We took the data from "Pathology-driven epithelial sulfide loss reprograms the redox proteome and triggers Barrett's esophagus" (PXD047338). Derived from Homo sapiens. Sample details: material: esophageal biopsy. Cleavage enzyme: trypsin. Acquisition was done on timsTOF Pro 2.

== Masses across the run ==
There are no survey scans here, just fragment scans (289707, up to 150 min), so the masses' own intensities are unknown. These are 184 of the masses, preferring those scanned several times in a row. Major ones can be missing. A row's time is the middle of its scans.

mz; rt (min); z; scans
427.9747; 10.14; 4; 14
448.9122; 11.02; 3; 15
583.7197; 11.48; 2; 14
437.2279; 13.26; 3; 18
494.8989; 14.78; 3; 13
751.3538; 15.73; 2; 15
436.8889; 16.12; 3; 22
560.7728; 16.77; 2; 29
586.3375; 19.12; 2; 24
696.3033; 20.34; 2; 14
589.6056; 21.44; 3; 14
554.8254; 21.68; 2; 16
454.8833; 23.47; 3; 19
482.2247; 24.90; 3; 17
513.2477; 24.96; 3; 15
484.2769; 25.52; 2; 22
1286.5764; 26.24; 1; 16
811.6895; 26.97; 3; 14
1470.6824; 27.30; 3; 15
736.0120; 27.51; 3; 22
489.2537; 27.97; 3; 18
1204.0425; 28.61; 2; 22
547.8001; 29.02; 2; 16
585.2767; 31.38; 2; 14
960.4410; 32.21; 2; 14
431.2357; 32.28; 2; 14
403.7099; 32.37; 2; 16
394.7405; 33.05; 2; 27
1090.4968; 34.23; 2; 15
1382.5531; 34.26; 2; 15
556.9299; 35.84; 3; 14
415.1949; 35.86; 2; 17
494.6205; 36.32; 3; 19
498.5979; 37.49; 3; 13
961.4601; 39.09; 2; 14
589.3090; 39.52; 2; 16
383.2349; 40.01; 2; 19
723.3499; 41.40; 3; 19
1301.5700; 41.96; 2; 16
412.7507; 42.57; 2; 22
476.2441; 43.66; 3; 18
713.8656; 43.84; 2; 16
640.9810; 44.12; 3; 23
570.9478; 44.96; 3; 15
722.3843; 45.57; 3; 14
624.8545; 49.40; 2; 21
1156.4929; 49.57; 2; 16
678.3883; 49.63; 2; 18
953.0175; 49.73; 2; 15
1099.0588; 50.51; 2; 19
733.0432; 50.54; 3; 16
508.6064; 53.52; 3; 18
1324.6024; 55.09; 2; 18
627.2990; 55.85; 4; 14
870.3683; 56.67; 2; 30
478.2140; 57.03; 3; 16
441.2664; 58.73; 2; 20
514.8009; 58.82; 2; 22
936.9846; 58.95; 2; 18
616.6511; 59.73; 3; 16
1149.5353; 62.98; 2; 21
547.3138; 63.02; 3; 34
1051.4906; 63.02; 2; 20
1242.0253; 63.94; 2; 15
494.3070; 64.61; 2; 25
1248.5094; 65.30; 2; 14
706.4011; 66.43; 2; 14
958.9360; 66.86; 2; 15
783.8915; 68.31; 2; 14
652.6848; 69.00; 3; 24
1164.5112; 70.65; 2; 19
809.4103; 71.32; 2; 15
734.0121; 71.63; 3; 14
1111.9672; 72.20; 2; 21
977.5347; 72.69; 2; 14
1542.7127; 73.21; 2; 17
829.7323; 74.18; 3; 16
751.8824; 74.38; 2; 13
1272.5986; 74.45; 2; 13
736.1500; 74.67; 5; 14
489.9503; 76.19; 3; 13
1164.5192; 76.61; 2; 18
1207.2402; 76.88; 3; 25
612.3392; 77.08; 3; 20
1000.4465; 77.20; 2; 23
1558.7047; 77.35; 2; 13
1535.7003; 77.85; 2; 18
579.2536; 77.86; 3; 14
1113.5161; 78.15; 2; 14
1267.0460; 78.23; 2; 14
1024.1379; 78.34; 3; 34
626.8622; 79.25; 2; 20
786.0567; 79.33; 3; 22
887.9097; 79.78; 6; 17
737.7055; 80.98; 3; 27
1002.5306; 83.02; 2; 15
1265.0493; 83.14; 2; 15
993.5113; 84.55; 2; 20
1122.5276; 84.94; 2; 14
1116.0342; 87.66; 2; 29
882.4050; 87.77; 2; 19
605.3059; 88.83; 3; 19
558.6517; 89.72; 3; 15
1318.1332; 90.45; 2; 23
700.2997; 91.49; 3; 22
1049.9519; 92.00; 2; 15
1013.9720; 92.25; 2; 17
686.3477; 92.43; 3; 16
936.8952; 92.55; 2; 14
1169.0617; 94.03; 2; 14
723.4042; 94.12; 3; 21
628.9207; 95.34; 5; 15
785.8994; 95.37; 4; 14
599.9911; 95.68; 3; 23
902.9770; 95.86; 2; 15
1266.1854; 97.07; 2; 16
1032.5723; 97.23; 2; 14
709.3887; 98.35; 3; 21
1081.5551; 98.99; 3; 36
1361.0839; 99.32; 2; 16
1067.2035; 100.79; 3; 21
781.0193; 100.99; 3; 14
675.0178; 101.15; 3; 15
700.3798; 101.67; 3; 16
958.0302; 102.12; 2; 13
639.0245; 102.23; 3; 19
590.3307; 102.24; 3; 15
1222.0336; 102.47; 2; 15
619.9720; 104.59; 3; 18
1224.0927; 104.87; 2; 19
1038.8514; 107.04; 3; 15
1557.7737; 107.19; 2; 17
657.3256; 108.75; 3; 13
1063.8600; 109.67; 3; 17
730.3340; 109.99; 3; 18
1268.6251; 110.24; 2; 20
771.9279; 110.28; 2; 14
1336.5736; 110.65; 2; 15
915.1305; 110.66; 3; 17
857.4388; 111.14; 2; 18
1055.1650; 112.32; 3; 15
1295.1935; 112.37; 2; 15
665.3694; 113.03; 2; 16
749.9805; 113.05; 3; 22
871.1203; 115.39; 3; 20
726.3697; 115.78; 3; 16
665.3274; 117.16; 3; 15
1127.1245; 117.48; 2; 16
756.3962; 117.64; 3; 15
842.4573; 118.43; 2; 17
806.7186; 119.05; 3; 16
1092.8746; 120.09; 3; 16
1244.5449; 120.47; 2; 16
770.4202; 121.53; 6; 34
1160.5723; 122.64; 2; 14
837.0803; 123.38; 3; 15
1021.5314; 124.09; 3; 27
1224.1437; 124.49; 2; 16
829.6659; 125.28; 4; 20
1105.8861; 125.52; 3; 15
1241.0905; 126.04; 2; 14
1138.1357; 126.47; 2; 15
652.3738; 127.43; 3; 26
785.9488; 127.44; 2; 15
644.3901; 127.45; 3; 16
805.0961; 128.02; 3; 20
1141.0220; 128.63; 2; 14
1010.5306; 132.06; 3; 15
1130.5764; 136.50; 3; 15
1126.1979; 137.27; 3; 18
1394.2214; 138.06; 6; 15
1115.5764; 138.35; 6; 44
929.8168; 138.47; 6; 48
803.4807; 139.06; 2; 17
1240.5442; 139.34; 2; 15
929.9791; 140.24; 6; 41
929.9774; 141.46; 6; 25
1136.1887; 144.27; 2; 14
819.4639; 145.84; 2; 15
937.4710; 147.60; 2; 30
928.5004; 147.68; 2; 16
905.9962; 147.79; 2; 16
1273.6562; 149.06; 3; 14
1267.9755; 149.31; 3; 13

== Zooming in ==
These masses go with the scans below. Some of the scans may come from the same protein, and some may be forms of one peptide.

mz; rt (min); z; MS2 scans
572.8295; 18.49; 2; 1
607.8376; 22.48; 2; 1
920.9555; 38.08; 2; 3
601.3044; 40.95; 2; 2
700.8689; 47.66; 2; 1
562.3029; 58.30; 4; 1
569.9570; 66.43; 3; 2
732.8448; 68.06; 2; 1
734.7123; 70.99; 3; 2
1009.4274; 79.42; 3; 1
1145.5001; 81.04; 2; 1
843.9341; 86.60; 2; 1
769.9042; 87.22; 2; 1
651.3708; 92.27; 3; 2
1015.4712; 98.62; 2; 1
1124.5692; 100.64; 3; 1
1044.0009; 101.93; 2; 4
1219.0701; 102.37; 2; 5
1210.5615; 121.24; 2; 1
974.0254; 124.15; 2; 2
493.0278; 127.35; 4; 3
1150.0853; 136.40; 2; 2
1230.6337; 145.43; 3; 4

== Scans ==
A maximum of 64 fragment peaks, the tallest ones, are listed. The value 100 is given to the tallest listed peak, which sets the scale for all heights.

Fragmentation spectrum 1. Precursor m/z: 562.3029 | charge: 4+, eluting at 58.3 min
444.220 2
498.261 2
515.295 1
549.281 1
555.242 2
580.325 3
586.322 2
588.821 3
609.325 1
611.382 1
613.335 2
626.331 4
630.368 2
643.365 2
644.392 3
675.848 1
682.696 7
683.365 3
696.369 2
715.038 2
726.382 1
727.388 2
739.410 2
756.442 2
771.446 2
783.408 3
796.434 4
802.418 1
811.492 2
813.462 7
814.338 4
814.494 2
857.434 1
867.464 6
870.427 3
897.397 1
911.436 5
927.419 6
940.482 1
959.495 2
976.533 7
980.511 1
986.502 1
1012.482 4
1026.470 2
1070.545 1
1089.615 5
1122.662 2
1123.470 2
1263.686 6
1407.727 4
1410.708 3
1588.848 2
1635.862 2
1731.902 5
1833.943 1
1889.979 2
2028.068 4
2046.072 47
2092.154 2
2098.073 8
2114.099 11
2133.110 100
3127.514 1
Assignment: LSSARPGGLGSSSLYGLGASRPR (0.99)
Source protein: Keratin, type II cytoskeletal 7 (KRT7, P08729) (or a close relative)
What each peak is:
444.220 2 unknown
498.261 2 b5-NH3
515.295 1 b5
549.281 1 unknown
555.242 2 unknown
580.325 3 y11-NH3++
586.322 2 unknown
588.821 3 y11++
609.325 1 unknown
611.382 1 unknown
613.335 2 unknown
626.331 4 y6-NH3
630.368 2 unknown
643.365 2 y6
644.392 3 unknown
675.848 1 y13++
682.696 7 y21+++
683.365 3 unknown
696.369 2 unknown
715.038 2 unknown
726.382 1 b8
727.388 2 unknown
739.410 2 y7-NH3
756.442 2 y7
771.446 2 unknown
783.408 3 unknown
796.434 4 y8-NH3
802.418 1 b17++
811.492 2 unknown
813.462 7 y8
814.338 4 unknown
814.494 2 unknown
857.434 1 b19-H2O++
867.464 6 unknown
870.427 3 unknown
897.397 1 unknown
911.436 5 unknown
927.419 6 unknown
940.482 1 unknown
959.495 2 y9-NH3
976.533 7 y9
980.511 1 unknown
986.502 1 unknown
1012.482 4 unknown
1026.470 2 unknown
1070.545 1 b12
1089.615 5 y10
1122.662 2 unknown
1123.470 2 unknown
1263.686 6 y12
1407.727 4 y14
1410.708 3 unknown
1588.848 2 unknown
1635.862 2 unknown
1731.902 5 b19
1833.943 1 unknown
1889.979 2 unknown
2028.068 4 y21-H2O
2046.072 47 y21
2092.154 2 unknown
2098.073 8 unknown
2114.099 11 unknown
2133.110 100 y22
3127.514 1 unknown

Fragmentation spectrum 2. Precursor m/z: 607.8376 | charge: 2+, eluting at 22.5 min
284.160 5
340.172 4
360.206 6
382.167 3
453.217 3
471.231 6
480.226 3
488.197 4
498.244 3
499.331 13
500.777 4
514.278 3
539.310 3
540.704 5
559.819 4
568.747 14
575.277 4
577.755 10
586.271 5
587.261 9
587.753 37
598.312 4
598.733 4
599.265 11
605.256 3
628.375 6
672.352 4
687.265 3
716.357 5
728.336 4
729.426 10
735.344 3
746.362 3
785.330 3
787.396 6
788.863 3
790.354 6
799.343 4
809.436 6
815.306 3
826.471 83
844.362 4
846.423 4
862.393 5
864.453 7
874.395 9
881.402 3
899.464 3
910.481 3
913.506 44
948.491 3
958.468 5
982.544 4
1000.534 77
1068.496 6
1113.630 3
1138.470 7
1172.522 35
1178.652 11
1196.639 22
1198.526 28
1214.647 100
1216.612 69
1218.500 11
Assignment: TLSSPTEPVKR (0.99)
Source protein: Proteasome subunit beta type-10 (PSMB10, P40306)
What each peak is:
284.160 5 b3-H2O
340.172 4 unknown
360.206 6 unknown
382.167 3 unknown
453.217 3 unknown
471.231 6 unknown
480.226 3 unknown
488.197 4 unknown
498.244 3 unknown
499.331 13 y4
500.777 4 y9++
514.278 3 unknown
539.310 3 unknown
540.704 5 unknown
559.819 4 unknown
568.747 14 unknown
575.277 4 unknown
577.755 10 unknown
586.271 5 unknown
587.261 9 unknown
587.753 37 unknown
598.312 4 unknown
598.733 4 unknown
599.265 11 unknown
605.256 3 unknown
628.375 6 y5
672.352 4 unknown
687.265 3 unknown
716.357 5 b7
728.336 4 unknown
729.426 10 y6
735.344 3 unknown
746.362 3 unknown
785.330 3 unknown
787.396 6 unknown
788.863 3 unknown
790.354 6 unknown
799.343 4 unknown
809.436 6 y7-NH3
815.306 3 unknown
826.471 83 y7
844.362 4 unknown
846.423 4 unknown
862.393 5 unknown
864.453 7 unknown
874.395 9 unknown
881.402 3 unknown
899.464 3 unknown
910.481 3 unknown
913.506 44 y8
948.491 3 unknown
958.468 5 unknown
982.544 4 y9-H2O
1000.534 77 y9
1068.496 6 unknown
1113.630 3 y10
1138.470 7 unknown
1172.522 35 unknown
1178.652 11 unknown
1196.639 22 unknown
1198.526 28 unknown
1214.647 100 unknown
1216.612 69 unknown
1218.500 11 unknown

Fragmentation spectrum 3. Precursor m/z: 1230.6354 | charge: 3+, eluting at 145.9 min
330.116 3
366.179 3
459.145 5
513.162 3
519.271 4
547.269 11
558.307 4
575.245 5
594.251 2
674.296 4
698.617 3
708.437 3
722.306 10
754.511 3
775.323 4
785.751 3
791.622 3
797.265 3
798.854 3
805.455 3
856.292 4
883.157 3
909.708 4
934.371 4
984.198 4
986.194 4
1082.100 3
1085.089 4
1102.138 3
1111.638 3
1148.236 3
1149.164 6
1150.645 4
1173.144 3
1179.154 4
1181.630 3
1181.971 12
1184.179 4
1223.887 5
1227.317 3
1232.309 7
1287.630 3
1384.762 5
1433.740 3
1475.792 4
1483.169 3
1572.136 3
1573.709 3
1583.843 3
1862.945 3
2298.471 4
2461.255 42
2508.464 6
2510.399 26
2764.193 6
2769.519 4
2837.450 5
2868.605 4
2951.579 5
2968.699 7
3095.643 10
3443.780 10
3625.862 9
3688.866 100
Assignment: YHFVPGTTAVLTQ[Deamidated]TVKPLTLELVEETVQAM[Oxidation]EVE (0.35) / YHFVPGTTAVLTQTVKPLTLELVEETVQAM[Oxidation]EVE at M+1 (0.15)
A deamidated peptide is hard to tell from a heavier isotope of the unmodified one.
Source protein: Proteasome subunit beta type-10 (PSMB10, P40306), if the peptide is right
What each peak is (best match):
330.116 3 unknown
366.179 3 unknown
459.145 5 unknown
513.162 3 unknown
519.271 4 a4
547.269 11 b4
558.307 4 unknown
575.245 5 unknown
594.251 2 y5
674.296 4 unknown
698.617 3 unknown
708.437 3 unknown
722.306 10 y6
754.511 3 unknown
775.323 4 unknown
785.751 3 unknown
791.622 3 unknown
797.265 3 unknown
798.854 3 unknown
805.455 3 unknown
856.292 4 unknown
883.157 3 unknown
909.708 4 unknown
934.371 4 unknown
984.198 4 unknown
986.194 4 unknown
1082.100 3 unknown
1085.089 4 unknown
1102.138 3 unknown
1111.638 3 unknown
1148.236 3 unknown
1149.164 6 unknown
1150.645 4 unknown
1173.144 3 unknown
1179.154 4 unknown
1181.630 3 unknown
1181.971 12 unknown
1184.179 4 unknown
1223.887 5 unknown
1227.317 3 unknown
1232.309 7 unknown
1287.630 3 unknown
1384.762 5 unknown
1433.740 3 unknown
1475.792 4 b27-H2O++
1483.169 3 unknown
1572.136 3 unknown
1573.709 3 unknown
1583.843 3 unknown
1862.945 3 unknown
2298.471 4 unknown
2461.255 42 unknown
2508.464 6 unknown
2510.399 26 b23
2764.193 6 unknown
2769.519 4 unknown
2837.450 5 unknown
2868.605 4 unknown
2951.579 5 b27-NH3
2968.699 7 unknown
3095.643 10 unknown
3443.780 10 b31
3625.862 9 unknown
3688.866 100 unknown

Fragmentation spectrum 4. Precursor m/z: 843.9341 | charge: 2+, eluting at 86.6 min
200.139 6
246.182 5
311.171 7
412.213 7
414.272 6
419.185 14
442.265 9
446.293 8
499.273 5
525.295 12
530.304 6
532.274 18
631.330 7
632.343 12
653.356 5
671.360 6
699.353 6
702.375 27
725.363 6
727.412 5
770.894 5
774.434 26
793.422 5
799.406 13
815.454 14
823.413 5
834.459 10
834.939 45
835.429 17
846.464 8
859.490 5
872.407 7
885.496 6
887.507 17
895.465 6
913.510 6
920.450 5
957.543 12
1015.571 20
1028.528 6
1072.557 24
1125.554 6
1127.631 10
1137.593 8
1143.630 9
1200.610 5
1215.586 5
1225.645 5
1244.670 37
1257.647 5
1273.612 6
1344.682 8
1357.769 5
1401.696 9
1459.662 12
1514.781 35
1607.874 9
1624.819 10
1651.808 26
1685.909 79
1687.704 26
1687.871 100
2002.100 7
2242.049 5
Assignment: TALGSGQDAALAVLEDR (0.99)
Source protein: Proteasome subunit beta type-10 (PSMB10, P40306)
What each peak is:
200.139 6 unknown
246.182 5 unknown
311.171 7 unknown
412.213 7 b5-H2O
414.272 6 unknown
419.185 14 y3
442.265 9 unknown
446.293 8 unknown
499.273 5 unknown
525.295 12 unknown
530.304 6 unknown
532.274 18 y4
631.330 7 y5
632.343 12 unknown
653.356 5 unknown
671.360 6 unknown
699.353 6 unknown
702.375 27 y6
725.363 6 unknown
727.412 5 unknown
770.894 5 unknown
774.434 26 unknown
793.422 5 y16++
799.406 13 unknown
815.454 14 y7
823.413 5 unknown
834.459 10 unknown
834.939 45 prec-H2O++
835.429 17 prec-NH3++
846.464 8 unknown
859.490 5 unknown
872.407 7 b10
885.496 6 unknown
887.507 17 unknown
895.465 6 unknown
913.510 6 unknown
920.450 5 unknown
957.543 12 y9
1015.571 20 unknown
1028.528 6 unknown
1072.557 24 y10
1125.554 6 unknown
1127.631 10 unknown
1137.593 8 b13-H2O
1143.630 9 unknown
1200.610 5 y11
1215.586 5 unknown
1225.645 5 unknown
1244.670 37 unknown
1257.647 5 y12
1273.612 6 unknown
1344.682 8 y13
1357.769 5 unknown
1401.696 9 y14
1459.662 12 unknown
1514.781 35 y15
1607.874 9 unknown
1624.819 10 unknown
1651.808 26 unknown
1685.909 79 unknown
1687.704 26 unknown
1687.871 100 unknown
2002.100 7 unknown
2242.049 5 unknown

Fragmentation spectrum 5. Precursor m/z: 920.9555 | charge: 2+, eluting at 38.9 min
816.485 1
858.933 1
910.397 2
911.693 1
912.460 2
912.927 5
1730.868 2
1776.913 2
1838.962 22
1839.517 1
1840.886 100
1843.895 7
Assignment: KDVDAAYM[Oxidation]S[Formyl]KVELEAK (0.15) / K[Formyl]DVDAAYM[Oxidation]SKVELEAK (0.10) / KDVDAAYM[Oxidation]SK[Formyl]VELEAK (0.10)
The doubt is over which residue is modified.
Source protein: Keratin, type II cytoskeletal 7 (KRT7, P08729) (or a close relative), if the peptide is right
What each peak is (best match):
816.485 1 y7
858.933 1 unknown
910.397 2 b8
911.693 1 unknown
912.460 2 unknown
912.927 5 unknown
1730.868 2 unknown
1776.913 2 unknown
1838.962 22 unknown
1839.517 1 unknown
1840.886 100 unknown
1843.895 7 unknown

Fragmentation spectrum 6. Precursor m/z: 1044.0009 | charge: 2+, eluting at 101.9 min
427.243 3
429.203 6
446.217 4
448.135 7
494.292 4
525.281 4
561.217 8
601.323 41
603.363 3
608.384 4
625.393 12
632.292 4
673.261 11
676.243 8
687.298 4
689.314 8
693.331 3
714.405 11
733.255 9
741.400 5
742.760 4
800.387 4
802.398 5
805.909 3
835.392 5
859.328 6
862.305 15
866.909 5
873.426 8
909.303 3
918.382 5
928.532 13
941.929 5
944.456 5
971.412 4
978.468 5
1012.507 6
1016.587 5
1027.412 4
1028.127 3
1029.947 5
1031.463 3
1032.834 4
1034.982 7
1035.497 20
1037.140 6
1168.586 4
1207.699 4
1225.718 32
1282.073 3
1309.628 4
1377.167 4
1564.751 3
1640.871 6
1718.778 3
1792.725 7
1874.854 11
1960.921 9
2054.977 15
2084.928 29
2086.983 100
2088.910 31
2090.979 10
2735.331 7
Assignment: [Acetyl]-M[Oxidation]EELDGEPTVTLIPGVNSK (0.90)
Source protein: Nuclear pore complex protein Nup85 (NUP85, Q9BW27)
What each peak is:
427.243 3 unknown
429.203 6 unknown
446.217 4 unknown
448.135 7 b3
494.292 4 unknown
525.281 4 unknown
561.217 8 b4
601.323 41 y6
603.363 3 unknown
608.384 4 unknown
625.393 12 unknown
632.292 4 unknown
673.261 11 unknown
676.243 8 b5
687.298 4 unknown
689.314 8 unknown
693.331 3 unknown
714.405 11 y7
733.255 9 b6
741.400 5 unknown
742.760 4 unknown
800.387 4 unknown
802.398 5 unknown
805.909 3 unknown
835.392 5 unknown
859.328 6 unknown
862.305 15 b7
866.909 5 unknown
873.426 8 unknown
909.303 3 unknown
918.382 5 unknown
928.532 13 y9
941.929 5 unknown
944.456 5 unknown
971.412 4 unknown
978.468 5 unknown
1012.507 6 unknown
1016.587 5 unknown
1027.412 4 unknown
1028.127 3 unknown
1029.947 5 unknown
1031.463 3 unknown
1032.834 4 unknown
1034.982 7 unknown
1035.497 20 prec-NH3++
1037.140 6 unknown
1168.586 4 unknown
1207.699 4 y12-H2O
1225.718 32 y12
1282.073 3 unknown
1309.628 4 unknown
1377.167 4 unknown
1564.751 3 unknown
1640.871 6 unknown
1718.778 3 unknown
1792.725 7 unknown
1874.854 11 unknown
1960.921 9 unknown
2054.977 15 unknown
2084.928 29 unknown
2086.983 100 unknown
2088.910 31 unknown
2090.979 10 unknown
2735.331 7 unknown

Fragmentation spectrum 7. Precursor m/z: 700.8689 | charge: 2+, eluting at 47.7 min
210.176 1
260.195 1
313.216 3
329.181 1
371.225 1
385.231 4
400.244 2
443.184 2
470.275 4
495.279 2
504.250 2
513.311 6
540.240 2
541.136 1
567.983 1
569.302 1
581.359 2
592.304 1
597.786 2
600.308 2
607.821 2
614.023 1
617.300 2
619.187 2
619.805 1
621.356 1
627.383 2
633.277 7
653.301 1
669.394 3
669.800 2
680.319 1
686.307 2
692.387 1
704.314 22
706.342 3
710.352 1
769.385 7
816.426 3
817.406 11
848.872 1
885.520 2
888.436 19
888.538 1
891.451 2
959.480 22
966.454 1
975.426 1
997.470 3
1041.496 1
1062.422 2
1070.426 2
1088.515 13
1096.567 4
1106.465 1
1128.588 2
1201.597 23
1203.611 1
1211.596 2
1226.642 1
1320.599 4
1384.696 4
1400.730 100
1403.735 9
Assignment: AKLEAAIAEAEER (0.99)
Source protein: Keratin, type II cytoskeletal 7 (KRT7, P08729) (or a close relative)
What each peak is:
210.176 1 unknown
260.195 1 unknown
313.216 3 unknown
329.181 1 unknown
371.225 1 int. KLE
385.231 4 unknown
400.244 2 unknown
443.184 2 unknown
470.275 4 unknown
495.279 2 unknown
504.250 2 y4
513.311 6 b5
540.240 2 unknown
541.136 1 unknown
567.983 1 unknown
569.302 1 unknown
581.359 2 unknown
592.304 1 y11-H2O++
597.786 2 unknown
600.308 2 unknown
607.821 2 unknown
614.023 1 unknown
617.300 2 unknown
619.187 2 unknown
619.805 1 unknown
621.356 1 unknown
627.383 2 unknown
633.277 7 y5
653.301 1 unknown
669.394 3 unknown
669.800 2 unknown
680.319 1 unknown
686.307 2 y6-H2O
692.387 1 unknown
704.314 22 y6
706.342 3 unknown
710.352 1 unknown
769.385 7 unknown
816.426 3 unknown
817.406 11 y7
848.872 1 unknown
885.520 2 unknown
888.436 19 y8
888.538 1 unknown
891.451 2 unknown
959.480 22 y9
966.454 1 unknown
975.426 1 unknown
997.470 3 unknown
1041.496 1 unknown
1062.422 2 unknown
1070.426 2 unknown
1088.515 13 y10
1096.567 4 unknown
1106.465 1 unknown
1128.588 2 unknown
1201.597 23 y11
1203.611 1 unknown
1211.596 2 unknown
1226.642 1 b12
1320.599 4 unknown
1384.696 4 unknown
1400.730 100 prec
1403.735 9 unknown

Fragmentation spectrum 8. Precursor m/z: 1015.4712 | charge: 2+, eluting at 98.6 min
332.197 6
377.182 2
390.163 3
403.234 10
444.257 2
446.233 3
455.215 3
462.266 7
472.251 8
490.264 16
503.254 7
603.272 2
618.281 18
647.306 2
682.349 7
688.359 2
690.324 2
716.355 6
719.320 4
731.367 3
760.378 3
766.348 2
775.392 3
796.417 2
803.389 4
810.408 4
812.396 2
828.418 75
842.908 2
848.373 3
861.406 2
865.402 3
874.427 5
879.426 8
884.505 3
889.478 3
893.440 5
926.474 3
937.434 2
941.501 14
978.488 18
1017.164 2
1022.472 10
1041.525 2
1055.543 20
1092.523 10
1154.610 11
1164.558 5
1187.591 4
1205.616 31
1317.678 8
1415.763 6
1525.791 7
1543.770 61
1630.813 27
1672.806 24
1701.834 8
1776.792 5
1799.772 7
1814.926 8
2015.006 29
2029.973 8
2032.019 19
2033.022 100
Assignment: DELPYTFAAPESYEELR (0.90)
Source protein: Nucleolar protein 14 (NOP14, P78316)
What each peak is:
332.197 6 unknown
377.182 2 unknown
390.163 3 unknown
403.234 10 unknown
444.257 2 unknown
446.233 3 unknown
455.215 3 b4
462.266 7 unknown
472.251 8 unknown
490.264 16 unknown
503.254 7 unknown
603.272 2 unknown
618.281 18 b5
647.306 2 y11-H2O++
682.349 7 unknown
688.359 2 unknown
690.324 2 unknown
716.355 6 unknown
719.320 4 b6
731.367 3 unknown
760.378 3 unknown
766.348 2 unknown
775.392 3 unknown
796.417 2 unknown
803.389 4 unknown
810.408 4 unknown
812.396 2 unknown
828.418 75 unknown
842.908 2 unknown
848.373 3 b7-H2O
861.406 2 unknown
865.402 3 unknown
874.427 5 unknown
879.426 8 unknown
884.505 3 unknown
889.478 3 unknown
893.440 5 y15++
926.474 3 unknown
937.434 2 b8
941.501 14 unknown
978.488 18 unknown
1017.164 2 unknown
1022.472 10 y8
1041.525 2 unknown
1055.543 20 unknown
1092.523 10 unknown
1154.610 11 unknown
1164.558 5 y10
1187.591 4 unknown
1205.616 31 unknown
1317.678 8 unknown
1415.763 6 unknown
1525.791 7 unknown
1543.770 61 unknown
1630.813 27 unknown
1672.806 24 y14
1701.834 8 unknown
1776.792 5 unknown
1799.772 7 unknown
1814.926 8 unknown
2015.006 29 unknown
2029.973 8 unknown
2032.019 19 unknown
2033.022 100 unknown

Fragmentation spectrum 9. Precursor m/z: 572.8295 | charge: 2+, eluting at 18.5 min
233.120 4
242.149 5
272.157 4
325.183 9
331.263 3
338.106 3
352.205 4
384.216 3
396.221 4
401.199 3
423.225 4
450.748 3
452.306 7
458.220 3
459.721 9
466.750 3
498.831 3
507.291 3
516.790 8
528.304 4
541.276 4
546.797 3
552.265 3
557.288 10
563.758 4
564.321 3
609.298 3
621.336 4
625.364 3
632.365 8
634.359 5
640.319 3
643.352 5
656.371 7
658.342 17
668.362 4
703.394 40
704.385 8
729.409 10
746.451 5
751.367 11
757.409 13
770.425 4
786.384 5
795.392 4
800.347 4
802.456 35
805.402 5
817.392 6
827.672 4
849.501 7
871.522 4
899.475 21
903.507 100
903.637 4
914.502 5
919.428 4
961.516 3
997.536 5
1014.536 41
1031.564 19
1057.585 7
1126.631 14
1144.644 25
Assignment: LQTVAEKEVK (0.99)
Source protein: DNA damage-binding protein 1 (DDB1, Q16531)
What each peak is:
233.120 4 unknown
242.149 5 b2
272.157 4 int. TVA
325.183 9 b3-H2O
331.263 3 unknown
338.106 3 unknown
352.205 4 y6++
384.216 3 unknown
396.221 4 unknown
401.199 3 int. TVAE
423.225 4 unknown
450.748 3 unknown
452.306 7 unknown
458.220 3 int. AEKE
459.721 9 unknown
466.750 3 unknown
498.831 3 unknown
507.291 3 unknown
516.790 8 unknown
528.304 4 unknown
541.276 4 unknown
546.797 3 unknown
552.265 3 unknown
557.288 10 unknown
563.758 4 unknown
564.321 3 prec-NH3++
609.298 3 unknown
621.336 4 unknown
625.364 3 unknown
632.365 8 y5
634.359 5 unknown
640.319 3 unknown
643.352 5 unknown
656.371 7 unknown
658.342 17 unknown
668.362 4 unknown
703.394 40 y6
704.385 8 unknown
729.409 10 unknown
746.451 5 unknown
751.367 11 unknown
757.409 13 unknown
770.425 4 b7
786.384 5 unknown
795.392 4 unknown
800.347 4 unknown
802.456 35 y7
805.402 5 unknown
817.392 6 unknown
827.672 4 unknown
849.501 7 unknown
871.522 4 unknown
899.475 21 b8
903.507 100 y8
903.637 4 unknown
914.502 5 unknown
919.428 4 unknown
961.516 3 unknown
997.536 5 unknown
1014.536 41 y9-NH3
1031.564 19 y9
1057.585 7 unknown
1126.631 14 unknown
1144.644 25 prec

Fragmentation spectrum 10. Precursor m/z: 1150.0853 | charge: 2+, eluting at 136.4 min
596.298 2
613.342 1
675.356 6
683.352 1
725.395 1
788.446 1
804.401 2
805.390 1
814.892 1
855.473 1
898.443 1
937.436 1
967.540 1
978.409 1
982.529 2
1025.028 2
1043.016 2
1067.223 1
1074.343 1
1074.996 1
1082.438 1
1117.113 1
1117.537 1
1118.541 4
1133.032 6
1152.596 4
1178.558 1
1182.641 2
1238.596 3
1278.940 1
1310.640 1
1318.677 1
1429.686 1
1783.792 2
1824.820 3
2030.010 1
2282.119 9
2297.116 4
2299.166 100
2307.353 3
Assignment: QAALSAALQQSLQNAESWINR (0.90)
Source protein: Disco-interacting protein 2 homolog B (DIP2B, Q9P265)
What each peak is:
596.298 2 b7-NH3
613.342 1 unknown
675.356 6 y5
683.352 1 unknown
725.395 1 unknown
788.446 1 unknown
804.401 2 y6
805.390 1 unknown
814.892 1 unknown
855.473 1 unknown
898.443 1 unknown
937.436 1 unknown
967.540 1 unknown
978.409 1 unknown
982.529 2 b10
1025.028 2 unknown
1043.016 2 unknown
1067.223 1 unknown
1074.343 1 unknown
1074.996 1 unknown
1082.438 1 unknown
1117.113 1 unknown
1117.537 1 y9
1118.541 4 unknown
1133.032 6 unknown
1152.596 4 unknown
1178.558 1 unknown
1182.641 2 b12
1238.596 3 unknown
1278.940 1 unknown
1310.640 1 unknown
1318.677 1 unknown
1429.686 1 unknown
1783.792 2 unknown
1824.820 3 unknown
2030.010 1 unknown
2282.119 9 unknown
2297.116 4 unknown
2299.166 100 prec
2307.353 3 unknown

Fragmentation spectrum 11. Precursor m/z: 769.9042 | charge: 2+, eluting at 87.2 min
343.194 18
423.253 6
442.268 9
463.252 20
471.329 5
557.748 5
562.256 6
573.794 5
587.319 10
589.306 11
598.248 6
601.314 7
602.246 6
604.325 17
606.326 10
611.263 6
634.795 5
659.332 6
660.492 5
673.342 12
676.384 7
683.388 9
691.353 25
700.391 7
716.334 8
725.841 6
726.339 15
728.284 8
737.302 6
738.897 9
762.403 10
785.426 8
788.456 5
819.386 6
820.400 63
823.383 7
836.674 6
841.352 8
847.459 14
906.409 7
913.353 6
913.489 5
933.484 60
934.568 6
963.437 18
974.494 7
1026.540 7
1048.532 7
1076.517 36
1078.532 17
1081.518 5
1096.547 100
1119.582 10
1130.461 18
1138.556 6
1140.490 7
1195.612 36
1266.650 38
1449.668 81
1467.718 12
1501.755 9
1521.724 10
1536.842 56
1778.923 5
Assignment: unknown
A peptide near this m/z would explain some peaks: ATVAVYLESLQDTK, 2+, precursor 769.41. Ions: 442.268 (b5) | 820.400 (y7) | 847.459 (b8) | 933.484 (y8) | 1096.547 (y9) | 1266.650 (y11)

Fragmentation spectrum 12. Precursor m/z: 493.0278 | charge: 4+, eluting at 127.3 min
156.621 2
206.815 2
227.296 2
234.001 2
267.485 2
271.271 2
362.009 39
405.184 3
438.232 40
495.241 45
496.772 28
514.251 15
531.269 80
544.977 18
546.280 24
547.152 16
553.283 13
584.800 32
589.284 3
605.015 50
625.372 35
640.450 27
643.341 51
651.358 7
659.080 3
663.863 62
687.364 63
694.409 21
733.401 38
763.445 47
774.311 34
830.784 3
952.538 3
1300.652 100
Assignment: no peptide assigned

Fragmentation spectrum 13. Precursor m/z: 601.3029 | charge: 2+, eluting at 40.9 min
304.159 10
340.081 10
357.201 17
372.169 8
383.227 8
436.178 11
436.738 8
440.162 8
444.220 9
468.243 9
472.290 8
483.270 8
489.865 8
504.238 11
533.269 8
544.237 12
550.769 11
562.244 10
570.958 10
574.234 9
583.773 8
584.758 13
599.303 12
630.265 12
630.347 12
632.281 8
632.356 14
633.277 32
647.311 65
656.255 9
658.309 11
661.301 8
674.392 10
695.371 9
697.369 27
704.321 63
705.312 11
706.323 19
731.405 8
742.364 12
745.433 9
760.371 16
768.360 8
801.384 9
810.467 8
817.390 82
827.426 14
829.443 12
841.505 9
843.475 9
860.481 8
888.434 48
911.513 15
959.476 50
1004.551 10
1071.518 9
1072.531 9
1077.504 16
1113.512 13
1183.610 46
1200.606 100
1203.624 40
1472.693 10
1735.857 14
Against scan 7, this peptide measures about 199.13 Da lighter. Shared peaks include that scan's y4, y5, y6, y7, y8 and y9.
Assignment: LEAAIAEAEER (0.99)
Source protein: Keratin, type II cytoskeletal 7 (KRT7, P08729) (or a close relative)
What each peak is:
304.159 10 y2
340.081 10 unknown
357.201 17 unknown
372.169 8 unknown
383.227 8 unknown
436.178 11 unknown
436.738 8 unknown
440.162 8 unknown
444.220 9 unknown
468.243 9 unknown
472.290 8 unknown
483.270 8 unknown
489.865 8 unknown
504.238 11 y4
533.269 8 unknown
544.237 12 unknown
550.769 11 unknown
562.244 10 unknown
570.958 10 unknown
574.234 9 unknown
583.773 8 unknown
584.758 13 unknown
599.303 12 unknown
630.265 12 unknown
630.347 12 unknown
632.281 8 unknown
632.356 14 unknown
633.277 32 y5
647.311 65 unknown
656.255 9 unknown
658.309 11 unknown
661.301 8 unknown
674.392 10 unknown
695.371 9 unknown
697.369 27 unknown
704.321 63 y6
705.312 11 unknown
706.323 19 unknown
731.405 8 unknown
742.364 12 unknown
745.433 9 unknown
760.371 16 unknown
768.360 8 unknown
801.384 9 unknown
810.467 8 unknown
817.390 82 y7
827.426 14 unknown
829.443 12 unknown
841.505 9 unknown
843.475 9 unknown
860.481 8 unknown
888.434 48 y8
911.513 15 unknown
959.476 50 y9
1004.551 10 unknown
1071.518 9 unknown
1072.531 9 unknown
1077.504 16 unknown
1113.512 13 unknown
1183.610 46 unknown
1200.606 100 unknown
1203.624 40 unknown
1472.693 10 unknown
1735.857 14 unknown

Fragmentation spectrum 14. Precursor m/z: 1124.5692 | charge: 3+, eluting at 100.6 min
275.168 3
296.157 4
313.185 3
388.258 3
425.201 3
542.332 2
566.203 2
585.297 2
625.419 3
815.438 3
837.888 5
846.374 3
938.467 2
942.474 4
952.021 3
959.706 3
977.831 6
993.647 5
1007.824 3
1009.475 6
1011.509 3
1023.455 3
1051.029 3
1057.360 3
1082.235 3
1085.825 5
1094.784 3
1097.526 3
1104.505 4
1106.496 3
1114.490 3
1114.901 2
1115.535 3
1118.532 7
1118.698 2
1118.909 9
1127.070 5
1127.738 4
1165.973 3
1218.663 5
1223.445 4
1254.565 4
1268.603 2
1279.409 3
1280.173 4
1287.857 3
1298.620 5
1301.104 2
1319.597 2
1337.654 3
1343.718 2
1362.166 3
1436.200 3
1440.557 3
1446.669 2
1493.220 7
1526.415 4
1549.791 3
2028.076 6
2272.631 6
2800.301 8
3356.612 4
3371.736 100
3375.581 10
Assignment: QM[Oxidation]NQTLQDKTNQIDLLQAEISENQAIIQK (0.90)
Source protein: Golgin subfamily B member 1 (GOLGB1, Q14789)
What each peak is:
275.168 3 y2
296.157 4 unknown
313.185 3 unknown
388.258 3 y3
425.201 3 unknown
542.332 2 unknown
566.203 2 unknown
585.297 2 unknown
625.419 3 unknown
815.438 3 unknown
837.888 5 b14++
846.374 3 unknown
938.467 2 unknown
942.474 4 b16-NH3++
952.021 3 unknown
959.706 3 unknown
977.831 6 unknown
993.647 5 unknown
1007.824 3 unknown
1009.475 6 unknown
1011.509 3 unknown
1023.455 3 unknown
1051.029 3 unknown
1057.360 3 unknown
1082.235 3 unknown
1085.825 5 unknown
1094.784 3 unknown
1097.526 3 unknown
1104.505 4 unknown
1106.496 3 unknown
1114.490 3 unknown
1114.901 2 unknown
1115.535 3 unknown
1118.532 7 unknown
1118.698 2 unknown
1118.909 9 prec-NH3+++
1127.070 5 unknown
1127.738 4 unknown
1165.973 3 unknown
1218.663 5 unknown
1223.445 4 unknown
1254.565 4 unknown
1268.603 2 unknown
1279.409 3 unknown
1280.173 4 unknown
1287.857 3 unknown
1298.620 5 unknown
1301.104 2 unknown
1319.597 2 unknown
1337.654 3 unknown
1343.718 2 y12
1362.166 3 unknown
1436.200 3 b25++
1440.557 3 unknown
1446.669 2 b12
1493.220 7 unknown
1526.415 4 unknown
1549.791 3 unknown
2028.076 6 unknown
2272.631 6 unknown
2800.301 8 b24
3356.612 4 unknown
3371.736 100 prec
3375.581 10 unknown

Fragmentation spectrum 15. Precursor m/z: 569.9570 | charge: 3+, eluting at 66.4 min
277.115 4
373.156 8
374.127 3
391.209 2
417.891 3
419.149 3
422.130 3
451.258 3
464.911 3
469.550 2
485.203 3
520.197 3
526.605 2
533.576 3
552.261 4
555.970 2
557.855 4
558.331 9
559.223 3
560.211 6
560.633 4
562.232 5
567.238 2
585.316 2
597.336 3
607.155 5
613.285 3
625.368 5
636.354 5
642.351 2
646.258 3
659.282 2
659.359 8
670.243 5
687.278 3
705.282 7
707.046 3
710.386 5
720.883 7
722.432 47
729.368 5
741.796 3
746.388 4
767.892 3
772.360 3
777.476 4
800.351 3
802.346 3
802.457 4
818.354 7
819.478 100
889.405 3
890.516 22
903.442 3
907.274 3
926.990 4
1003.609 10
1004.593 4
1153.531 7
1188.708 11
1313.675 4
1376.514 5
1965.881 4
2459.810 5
Assignment: EFNEGQIAPPSHLIR (0.90)
Source protein: Tumor protein 63 (TP63, Q9H3D4)
What each peak is:
277.115 4 b2
373.156 8 b3-H2O
374.127 3 b3-NH3
391.209 2 unknown
417.891 3 unknown
419.149 3 unknown
422.130 3 unknown
451.258 3 unknown
464.911 3 unknown
469.550 2 unknown
485.203 3 unknown
520.197 3 b4
526.605 2 unknown
533.576 3 unknown
552.261 4 unknown
555.970 2 unknown
557.855 4 unknown
558.331 9 unknown
559.223 3 b5-H2O
560.211 6 unknown
560.633 4 unknown
562.232 5 unknown
567.238 2 unknown
585.316 2 unknown
597.336 3 unknown
607.155 5 unknown
613.285 3 unknown
625.368 5 y5
636.354 5 unknown
642.351 2 unknown
646.258 3 unknown
659.282 2 unknown
659.359 8 y12++
670.243 5 unknown
687.278 3 b6-H2O
705.282 7 b6
707.046 3 unknown
710.386 5 unknown
720.883 7 unknown
722.432 47 y6
729.368 5 unknown
741.796 3 unknown
746.388 4 unknown
767.892 3 unknown
772.360 3 unknown
777.476 4 unknown
800.351 3 b7-H2O
802.346 3 unknown
802.457 4 y7-NH3
818.354 7 b7
819.478 100 y7
889.405 3 b8
890.516 22 y8
903.442 3 unknown
907.274 3 unknown
926.990 4 unknown
1003.609 10 y9
1004.593 4 unknown
1153.531 7 b11-NH3
1188.708 11 y11
1313.675 4 unknown
1376.514 5 unknown
1965.881 4 unknown
2459.810 5 unknown

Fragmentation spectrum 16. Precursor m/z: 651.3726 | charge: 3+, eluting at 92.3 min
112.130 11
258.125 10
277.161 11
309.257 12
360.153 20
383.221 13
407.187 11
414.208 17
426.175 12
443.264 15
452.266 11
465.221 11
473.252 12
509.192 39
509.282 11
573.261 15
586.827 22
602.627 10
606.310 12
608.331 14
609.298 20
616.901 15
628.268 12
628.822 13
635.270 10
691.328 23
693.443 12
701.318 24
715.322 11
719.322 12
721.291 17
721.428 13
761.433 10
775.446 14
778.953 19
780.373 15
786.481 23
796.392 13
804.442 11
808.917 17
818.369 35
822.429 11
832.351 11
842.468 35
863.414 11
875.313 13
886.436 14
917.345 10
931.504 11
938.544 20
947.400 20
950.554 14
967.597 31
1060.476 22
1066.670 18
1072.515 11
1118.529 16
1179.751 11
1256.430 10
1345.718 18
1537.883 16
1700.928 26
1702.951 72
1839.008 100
Assignment: IHYPDFLVQIQRPVVK (0.90)
Source protein: Prominin-2 (PROM2, Q8N271)
What each peak is:
112.130 11 unknown
258.125 10 unknown
277.161 11 unknown
309.257 12 unknown
360.153 20 int. PDF
383.221 13 unknown
407.187 11 unknown
414.208 17 b3
426.175 12 unknown
443.264 15 unknown
452.266 11 unknown
465.221 11 unknown
473.252 12 unknown
509.192 39 unknown
509.282 11 unknown
573.261 15 unknown
586.827 22 unknown
602.627 10 unknown
606.310 12 unknown
608.331 14 unknown
609.298 20 unknown
616.901 15 unknown
628.268 12 unknown
628.822 13 unknown
635.270 10 unknown
691.328 23 unknown
693.443 12 unknown
701.318 24 unknown
715.322 11 unknown
719.322 12 unknown
721.291 17 unknown
721.428 13 y12++
761.433 10 y13-NH3++
775.446 14 unknown
778.953 19 unknown
780.373 15 unknown
786.481 23 unknown
796.392 13 unknown
804.442 11 b13++
808.917 17 unknown
818.369 35 unknown
822.429 11 unknown
832.351 11 unknown
842.468 35 y14-H2O++
863.414 11 unknown
875.313 13 unknown
886.436 14 b7
917.345 10 unknown
931.504 11 unknown
938.544 20 unknown
947.400 20 unknown
950.554 14 y8-NH3
967.597 31 y8
1060.476 22 unknown
1066.670 18 y9
1072.515 11 unknown
1118.529 16 unknown
1179.751 11 y10
1256.430 10 unknown
1345.718 18 unknown
1537.883 16 unknown
1700.928 26 unknown
1702.951 72 unknown
1839.008 100 y15

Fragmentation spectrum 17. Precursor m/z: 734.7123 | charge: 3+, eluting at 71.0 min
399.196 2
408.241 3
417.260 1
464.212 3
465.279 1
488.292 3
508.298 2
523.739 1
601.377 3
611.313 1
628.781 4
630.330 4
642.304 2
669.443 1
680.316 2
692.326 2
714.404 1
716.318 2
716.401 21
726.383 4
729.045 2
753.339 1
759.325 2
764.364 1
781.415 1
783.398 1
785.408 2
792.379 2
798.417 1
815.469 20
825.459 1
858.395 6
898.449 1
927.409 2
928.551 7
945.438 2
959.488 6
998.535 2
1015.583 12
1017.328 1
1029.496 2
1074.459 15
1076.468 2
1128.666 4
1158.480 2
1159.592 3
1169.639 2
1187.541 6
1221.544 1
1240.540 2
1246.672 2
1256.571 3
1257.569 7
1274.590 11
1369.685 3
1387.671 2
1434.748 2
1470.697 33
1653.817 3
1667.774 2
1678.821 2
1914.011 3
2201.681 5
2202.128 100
Assignment: TGEADREVSEISIVDIANKR (0.99)
Source protein: Golgin subfamily B member 1 (GOLGB1, Q14789)
What each peak is:
399.196 2 unknown
408.241 3 y7++
417.260 1 y3
464.212 3 b9-H2O++
465.279 1 unknown
488.292 3 y4
508.298 2 y9++
523.739 1 unknown
601.377 3 y5
611.313 1 unknown
628.781 4 b12-H2O++
630.330 4 unknown
642.304 2 unknown
669.443 1 unknown
680.316 2 unknown
692.326 2 unknown
714.404 1 unknown
716.318 2 unknown
716.401 21 y6
726.383 4 unknown
729.045 2 prec-NH3+++
753.339 1 unknown
759.325 2 b7
764.364 1 unknown
781.415 1 unknown
783.398 1 unknown
785.408 2 unknown
792.379 2 b15-H2O++
798.417 1 unknown
815.469 20 y7
825.459 1 unknown
858.395 6 b8
898.449 1 unknown
927.409 2 b9-H2O
928.551 7 y8
945.438 2 b9
959.488 6 unknown
998.535 2 unknown
1015.583 12 y9
1017.328 1 unknown
1029.496 2 unknown
1074.459 15 b10
1076.468 2 unknown
1128.666 4 y10
1158.480 2 unknown
1159.592 3 unknown
1169.639 2 unknown
1187.541 6 b11
1221.544 1 unknown
1240.540 2 unknown
1246.672 2 unknown
1256.571 3 b12-H2O
1257.569 7 b12-NH3
1274.590 11 b12
1369.685 3 b13-H2O
1387.671 2 b13
1434.748 2 unknown
1470.697 33 unknown
1653.817 3 unknown
1667.774 2 unknown
1678.821 2 unknown
1914.011 3 unknown
2201.681 5 unknown
2202.128 100 prec

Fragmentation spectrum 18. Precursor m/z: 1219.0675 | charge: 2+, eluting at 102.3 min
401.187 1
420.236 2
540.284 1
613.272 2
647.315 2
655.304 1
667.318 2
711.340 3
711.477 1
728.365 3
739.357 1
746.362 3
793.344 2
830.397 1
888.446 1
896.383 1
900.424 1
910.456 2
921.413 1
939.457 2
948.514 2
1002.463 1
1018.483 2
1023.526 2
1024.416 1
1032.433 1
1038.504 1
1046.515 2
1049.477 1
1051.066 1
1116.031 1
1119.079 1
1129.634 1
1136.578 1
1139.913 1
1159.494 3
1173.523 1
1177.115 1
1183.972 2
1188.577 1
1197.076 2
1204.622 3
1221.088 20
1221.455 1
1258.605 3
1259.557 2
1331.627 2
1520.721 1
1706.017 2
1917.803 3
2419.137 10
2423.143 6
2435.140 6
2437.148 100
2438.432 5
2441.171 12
Assignment: QFAAQTVGNTYGNFSLATM[Oxidation]FPR (0.60)
Source protein: UBX domain-containing protein 4 (UBXN4, Q92575), if the peptide is right
What each peak is:
401.187 1 b4-NH3
420.236 2 unknown
540.284 1 unknown
613.272 2 unknown
647.315 2 b6
655.304 1 unknown
667.318 2 y5
711.340 3 unknown
711.477 1 unknown
728.365 3 b7-H2O
739.357 1 unknown
746.362 3 unknown
793.344 2 unknown
830.397 1 unknown
888.446 1 unknown
896.383 1 unknown
900.424 1 b9-NH3
910.456 2 unknown
921.413 1 unknown
939.457 2 unknown
948.514 2 unknown
1002.463 1 unknown
1018.483 2 b10
1023.526 2 unknown
1024.416 1 unknown
1032.433 1 unknown
1038.504 1 unknown
1046.515 2 unknown
1049.477 1 unknown
1051.066 1 unknown
1116.031 1 unknown
1119.079 1 unknown
1129.634 1 unknown
1136.578 1 unknown
1139.913 1 unknown
1159.494 3 unknown
1173.523 1 unknown
1177.115 1 unknown
1183.972 2 unknown
1188.577 1 unknown
1197.076 2 unknown
1204.622 3 unknown
1221.088 20 unknown
1221.455 1 unknown
1258.605 3 unknown
1259.557 2 unknown
1331.627 2 unknown
1520.721 1 y13
1706.017 2 unknown
1917.803 3 unknown
2419.137 10 unknown
2423.143 6 unknown
2435.140 6 unknown
2437.148 100 prec
2438.432 5 unknown
2441.171 12 unknown

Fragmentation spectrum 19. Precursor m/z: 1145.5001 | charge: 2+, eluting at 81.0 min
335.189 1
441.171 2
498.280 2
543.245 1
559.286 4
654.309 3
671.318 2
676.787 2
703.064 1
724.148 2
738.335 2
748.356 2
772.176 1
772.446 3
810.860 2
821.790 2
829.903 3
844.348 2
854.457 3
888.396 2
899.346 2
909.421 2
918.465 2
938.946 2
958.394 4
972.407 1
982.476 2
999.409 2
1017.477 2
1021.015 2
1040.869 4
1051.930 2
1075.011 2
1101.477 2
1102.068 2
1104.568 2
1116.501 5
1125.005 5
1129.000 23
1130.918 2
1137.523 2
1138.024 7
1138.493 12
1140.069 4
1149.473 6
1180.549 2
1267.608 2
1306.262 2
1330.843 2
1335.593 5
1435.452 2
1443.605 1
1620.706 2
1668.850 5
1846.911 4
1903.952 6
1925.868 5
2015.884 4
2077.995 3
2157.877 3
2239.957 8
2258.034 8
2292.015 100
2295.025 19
Assignment: unknown

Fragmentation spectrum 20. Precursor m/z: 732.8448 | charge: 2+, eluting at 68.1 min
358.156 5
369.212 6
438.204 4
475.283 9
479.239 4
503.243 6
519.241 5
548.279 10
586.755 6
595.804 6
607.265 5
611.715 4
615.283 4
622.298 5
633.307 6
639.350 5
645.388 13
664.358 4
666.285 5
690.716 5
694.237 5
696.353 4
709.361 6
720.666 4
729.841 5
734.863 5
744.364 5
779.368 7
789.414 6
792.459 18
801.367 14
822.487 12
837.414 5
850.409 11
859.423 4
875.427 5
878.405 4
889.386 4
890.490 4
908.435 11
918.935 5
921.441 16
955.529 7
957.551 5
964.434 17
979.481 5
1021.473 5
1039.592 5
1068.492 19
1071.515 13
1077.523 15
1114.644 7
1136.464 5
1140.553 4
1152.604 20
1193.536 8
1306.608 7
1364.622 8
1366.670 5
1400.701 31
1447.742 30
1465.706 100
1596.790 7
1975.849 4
Assignment: TGGM[Oxidation]M[Oxidation]YFGLAGVTK (0.90)
Source protein: Disco-interacting protein 2 homolog B (DIP2B, Q9P265)
What each peak is:
358.156 5 unknown
369.212 6 unknown
438.204 4 unknown
475.283 9 y5
479.239 4 unknown
503.243 6 unknown
519.241 5 unknown
548.279 10 unknown
586.755 6 unknown
595.804 6 unknown
607.265 5 unknown
611.715 4 unknown
615.283 4 unknown
622.298 5 unknown
633.307 6 unknown
639.350 5 unknown
645.388 13 y7
664.358 4 unknown
666.285 5 unknown
690.716 5 unknown
694.237 5 unknown
696.353 4 unknown
709.361 6 unknown
720.666 4 unknown
729.841 5 unknown
734.863 5 unknown
744.364 5 unknown
779.368 7 unknown
789.414 6 unknown
792.459 18 y8
801.367 14 unknown
822.487 12 unknown
837.414 5 unknown
850.409 11 unknown
859.423 4 unknown
875.427 5 unknown
878.405 4 unknown
889.386 4 unknown
890.490 4 unknown
908.435 11 unknown
918.935 5 unknown
921.441 16 unknown
955.529 7 y9
957.551 5 unknown
964.434 17 unknown
979.481 5 unknown
1021.473 5 unknown
1039.592 5 unknown
1068.492 19 unknown
1071.515 13 unknown
1077.523 15 unknown
1114.644 7 unknown
1136.464 5 unknown
1140.553 4 unknown
1152.604 20 unknown
1193.536 8 unknown
1306.608 7 y12
1364.622 8 unknown
1366.670 5 unknown
1400.701 31 unknown
1447.742 30 unknown
1465.706 100 unknown
1596.790 7 unknown
1975.849 4 unknown

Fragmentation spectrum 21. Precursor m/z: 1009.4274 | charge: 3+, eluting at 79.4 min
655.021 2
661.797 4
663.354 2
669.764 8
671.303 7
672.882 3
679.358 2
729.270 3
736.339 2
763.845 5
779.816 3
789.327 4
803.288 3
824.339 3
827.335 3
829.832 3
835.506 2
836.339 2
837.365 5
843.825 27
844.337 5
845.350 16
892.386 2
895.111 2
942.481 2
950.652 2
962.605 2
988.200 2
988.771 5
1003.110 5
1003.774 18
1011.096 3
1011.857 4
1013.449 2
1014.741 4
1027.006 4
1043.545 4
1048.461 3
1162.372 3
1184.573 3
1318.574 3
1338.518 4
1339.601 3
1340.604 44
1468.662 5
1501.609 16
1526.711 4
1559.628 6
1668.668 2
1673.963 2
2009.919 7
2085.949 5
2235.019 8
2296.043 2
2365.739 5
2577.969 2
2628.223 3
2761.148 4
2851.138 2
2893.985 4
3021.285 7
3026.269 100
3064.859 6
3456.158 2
Assignment: M[Oxidation]NEEM[Oxidation]RESEGLYGQPGDETYQDIFR (0.90)
Source protein: Arf-GAP with coiled-coil, ANK repeat and PH domain-containing protein 2 (ACAP2, Q15057)
What each peak is:
655.021 2 unknown
661.797 4 y11-H2O++
663.354 2 unknown
669.764 8 b11++
671.303 7 unknown
672.882 3 unknown
679.358 2 unknown
729.270 3 unknown
736.339 2 unknown
763.845 5 unknown
779.816 3 b13++
789.327 4 unknown
803.288 3 unknown
824.339 3 unknown
827.335 3 unknown
829.832 3 unknown
835.506 2 unknown
836.339 2 unknown
837.365 5 unknown
843.825 27 b14++
844.337 5 unknown
845.350 16 unknown
892.386 2 unknown
895.111 2 unknown
942.481 2 y7
950.652 2 unknown
962.605 2 unknown
988.200 2 unknown
988.771 5 unknown
1003.110 5 unknown
1003.774 18 unknown
1011.096 3 unknown
1011.857 4 unknown
1013.449 2 unknown
1014.741 4 unknown
1027.006 4 unknown
1043.545 4 unknown
1048.461 3 unknown
1162.372 3 unknown
1184.573 3 unknown
1318.574 3 y22++
1338.518 4 b11
1339.601 3 unknown
1340.604 44 y11
1468.662 5 y12
1501.609 16 b12
1526.711 4 unknown
1559.628 6 unknown
1668.668 2 b14-H2O
1673.963 2 unknown
2009.919 7 unknown
2085.949 5 unknown
2235.019 8 unknown
2296.043 2 unknown
2365.739 5 unknown
2577.969 2 unknown
2628.223 3 unknown
2761.148 4 unknown
2851.138 2 unknown
2893.985 4 unknown
3021.285 7 unknown
3026.269 100 prec
3064.859 6 unknown
3456.158 2 unknown

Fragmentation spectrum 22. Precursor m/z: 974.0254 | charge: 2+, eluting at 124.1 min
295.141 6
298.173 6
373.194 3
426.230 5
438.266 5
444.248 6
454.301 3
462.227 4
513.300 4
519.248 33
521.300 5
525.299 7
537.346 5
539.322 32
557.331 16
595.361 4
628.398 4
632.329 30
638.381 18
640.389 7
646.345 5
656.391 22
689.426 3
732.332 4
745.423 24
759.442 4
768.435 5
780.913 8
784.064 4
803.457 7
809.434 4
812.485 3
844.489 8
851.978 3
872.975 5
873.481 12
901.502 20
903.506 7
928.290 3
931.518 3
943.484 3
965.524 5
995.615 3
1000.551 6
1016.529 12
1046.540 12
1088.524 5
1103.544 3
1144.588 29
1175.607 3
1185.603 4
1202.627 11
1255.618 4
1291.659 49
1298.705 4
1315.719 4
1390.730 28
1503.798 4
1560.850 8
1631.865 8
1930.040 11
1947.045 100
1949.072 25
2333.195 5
Assignment: TTIAGLVFQDGVILGADTR (0.99)
Source protein: Proteasome subunit beta type-10 (PSMB10, P40306)
What each peak is:
295.141 6 unknown
298.173 6 b3-H2O
373.194 3 unknown
426.230 5 b5-H2O
438.266 5 unknown
444.248 6 b5
454.301 3 unknown
462.227 4 y4
513.300 4 unknown
519.248 33 y5
521.300 5 unknown
525.299 7 unknown
537.346 5 unknown
539.322 32 b6-H2O
557.331 16 b6
595.361 4 unknown
628.398 4 a7
632.329 30 y6
638.381 18 b7-H2O
640.389 7 unknown
646.345 5 y12++
656.391 22 b7
689.426 3 unknown
732.332 4 unknown
745.423 24 y7
759.442 4 unknown
768.435 5 unknown
780.913 8 y15++
784.064 4 unknown
803.457 7 b8
809.434 4 unknown
812.485 3 unknown
844.489 8 y8
851.978 3 unknown
872.975 5 y17++
873.481 12 unknown
901.502 20 y9
903.506 7 unknown
928.290 3 unknown
931.518 3 b9
943.484 3 unknown
965.524 5 prec-NH3++
995.615 3 unknown
1000.551 6 unknown
1016.529 12 y10
1046.540 12 b10
1088.524 5 unknown
1103.544 3 b11
1144.588 29 y11
1175.607 3 unknown
1185.603 4 b12-NH3
1202.627 11 b12
1255.618 4 unknown
1291.659 49 y12
1298.705 4 b13-NH3
1315.719 4 b13
1390.730 28 y13
1503.798 4 y14
1560.850 8 y15
1631.865 8 y16
1930.040 11 unknown
1947.045 100 prec
1949.072 25 unknown
2333.195 5 unknown

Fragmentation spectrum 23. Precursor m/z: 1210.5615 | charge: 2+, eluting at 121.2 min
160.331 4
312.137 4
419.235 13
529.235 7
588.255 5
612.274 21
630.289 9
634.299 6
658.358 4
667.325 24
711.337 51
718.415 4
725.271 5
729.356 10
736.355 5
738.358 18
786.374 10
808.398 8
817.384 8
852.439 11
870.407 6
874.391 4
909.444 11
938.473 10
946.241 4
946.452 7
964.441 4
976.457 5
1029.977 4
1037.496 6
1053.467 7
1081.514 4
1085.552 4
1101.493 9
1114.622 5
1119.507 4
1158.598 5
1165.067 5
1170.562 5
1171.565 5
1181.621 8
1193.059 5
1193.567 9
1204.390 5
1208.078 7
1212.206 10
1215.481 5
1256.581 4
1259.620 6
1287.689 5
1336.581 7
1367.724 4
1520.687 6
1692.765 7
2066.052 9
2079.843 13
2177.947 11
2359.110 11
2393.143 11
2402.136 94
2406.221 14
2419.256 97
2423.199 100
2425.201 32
Assignment: [Gln->pyro-Glu]-QFAAQTVGNTYGNFSLATM[Oxidation]FPR (0.90)
Source protein: UBX domain-containing protein 4 (UBXN4, Q92575)
What each peak is:
160.331 4 unknown
312.137 4 b3-H2O
419.235 13 y3
529.235 7 b5
588.255 5 unknown
612.274 21 b6-H2O
630.289 9 b6
634.299 6 unknown
658.358 4 unknown
667.325 24 y5
711.337 51 b7-H2O
718.415 4 unknown
725.271 5 unknown
729.356 10 b7
736.355 5 unknown
738.358 18 y6
786.374 10 b8
808.398 8 unknown
817.384 8 unknown
852.439 11 unknown
870.407 6 unknown
874.391 4 unknown
909.444 11 unknown
938.473 10 y8
946.241 4 unknown
946.452 7 y17++
964.441 4 unknown
976.457 5 unknown
1029.977 4 unknown
1037.496 6 y19-NH3++
1053.467 7 unknown
1081.514 4 y20++
1085.552 4 y9
1101.493 9 unknown
1114.622 5 unknown
1119.507 4 unknown
1158.598 5 unknown
1165.067 5 unknown
1170.562 5 unknown
1171.565 5 unknown
1181.621 8 unknown
1193.059 5 unknown
1193.567 9 unknown
1204.390 5 unknown
1208.078 7 unknown
1212.206 10 unknown
1215.481 5 unknown
1256.581 4 unknown
1259.620 6 unknown
1287.689 5 unknown
1336.581 7 unknown
1367.724 4 unknown
1520.687 6 unknown
1692.765 7 unknown
2066.052 9 unknown
2079.843 13 unknown
2177.947 11 unknown
2359.110 11 unknown
2393.143 11 unknown
2402.136 94 unknown
2406.221 14 unknown
2419.256 97 unknown
2423.199 100 unknown
2425.201 32 unknown

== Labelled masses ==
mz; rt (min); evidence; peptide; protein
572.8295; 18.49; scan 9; LQTVAEKEVK; DDB1
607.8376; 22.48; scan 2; TLSSPTEPVKR; PSMB10
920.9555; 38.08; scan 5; KDVDAAYM[Oxidation]S[Formyl]KVELEAK (only a guess); KRT7 (or a close relative), if the peptide is right
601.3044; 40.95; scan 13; LEAAIAEAEER; KRT7 (or a close relative)
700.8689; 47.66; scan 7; AKLEAAIAEAEER; KRT7 (or a close relative)
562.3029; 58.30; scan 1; LSSARPGGLGSSSLYGLGASRPR; KRT7 (or a close relative)
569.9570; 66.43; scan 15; EFNEGQIAPPSHLIR; TP63
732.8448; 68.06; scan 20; TGGM[Oxidation]M[Oxidation]YFGLAGVTK; DIP2B
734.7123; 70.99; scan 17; TGEADREVSEISIVDIANKR; GOLGB1
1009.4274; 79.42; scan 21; M[Oxidation]NEEM[Oxidation]RESEGLYGQPGDETYQDIFR; ACAP2
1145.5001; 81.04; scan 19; unlabelled; -
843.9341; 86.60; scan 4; TALGSGQDAALAVLEDR; PSMB10
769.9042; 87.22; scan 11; unlabelled; -
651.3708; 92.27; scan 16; IHYPDFLVQIQRPVVK; PROM2
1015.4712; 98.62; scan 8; DELPYTFAAPESYEELR; NOP14
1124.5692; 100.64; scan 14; QM[Oxidation]NQTLQDKTNQIDLLQAEISENQAIIQK; GOLGB1
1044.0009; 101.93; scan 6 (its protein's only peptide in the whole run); [Acetyl]-M[Oxidation]EELDGEPTVTLIPGVNSK; NUP85 (rests on one peptide)
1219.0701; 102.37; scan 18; QFAAQTVGNTYGNFSLATM[Oxidation]FPR (uncertain); UBXN4, if the peptide is right
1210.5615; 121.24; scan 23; [Gln->pyro-Glu]-QFAAQTVGNTYGNFSLATM[Oxidation]FPR; UBXN4
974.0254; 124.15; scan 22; TTIAGLVFQDGVILGADTR; PSMB10
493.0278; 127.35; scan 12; unlabelled; -
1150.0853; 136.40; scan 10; QAALSAALQQSLQNAESWINR; DIP2B
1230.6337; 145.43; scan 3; YHFVPGTTAVLTQ[Deamidated]TVKPLTLELVEETVQAM[Oxidation]EVE (only a guess); PSMB10, if the peptide is right

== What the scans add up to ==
- Scans 1, 7 and 13: 3 peptides of Keratin, type II cytoskeletal 7 (KRT7, P08729). These scans cover residues 26-48 and 330-342 of its 469 residues. Scan 5 may belong here too.
- Scans 2, 4 and 22: 3 peptides of Proteasome subunit beta type-10 (PSMB10, P40306). These scans cover residues 40-58, 164-180 and 227-237 of its 273 residues. Scan 3 may belong here too.
- Scans 10 and 20: 2 peptides of Disco-interacting protein 2 homolog B (DIP2B, Q9P265). These scans cover residues 157-177 and 758-771 of its 1576 residues.
- Scans 14 and 17: 2 peptides of Golgin subfamily B member 1 (GOLGB1, Q14789). These scans cover residues 517-536 and 1096-1124 of its 3259 residues.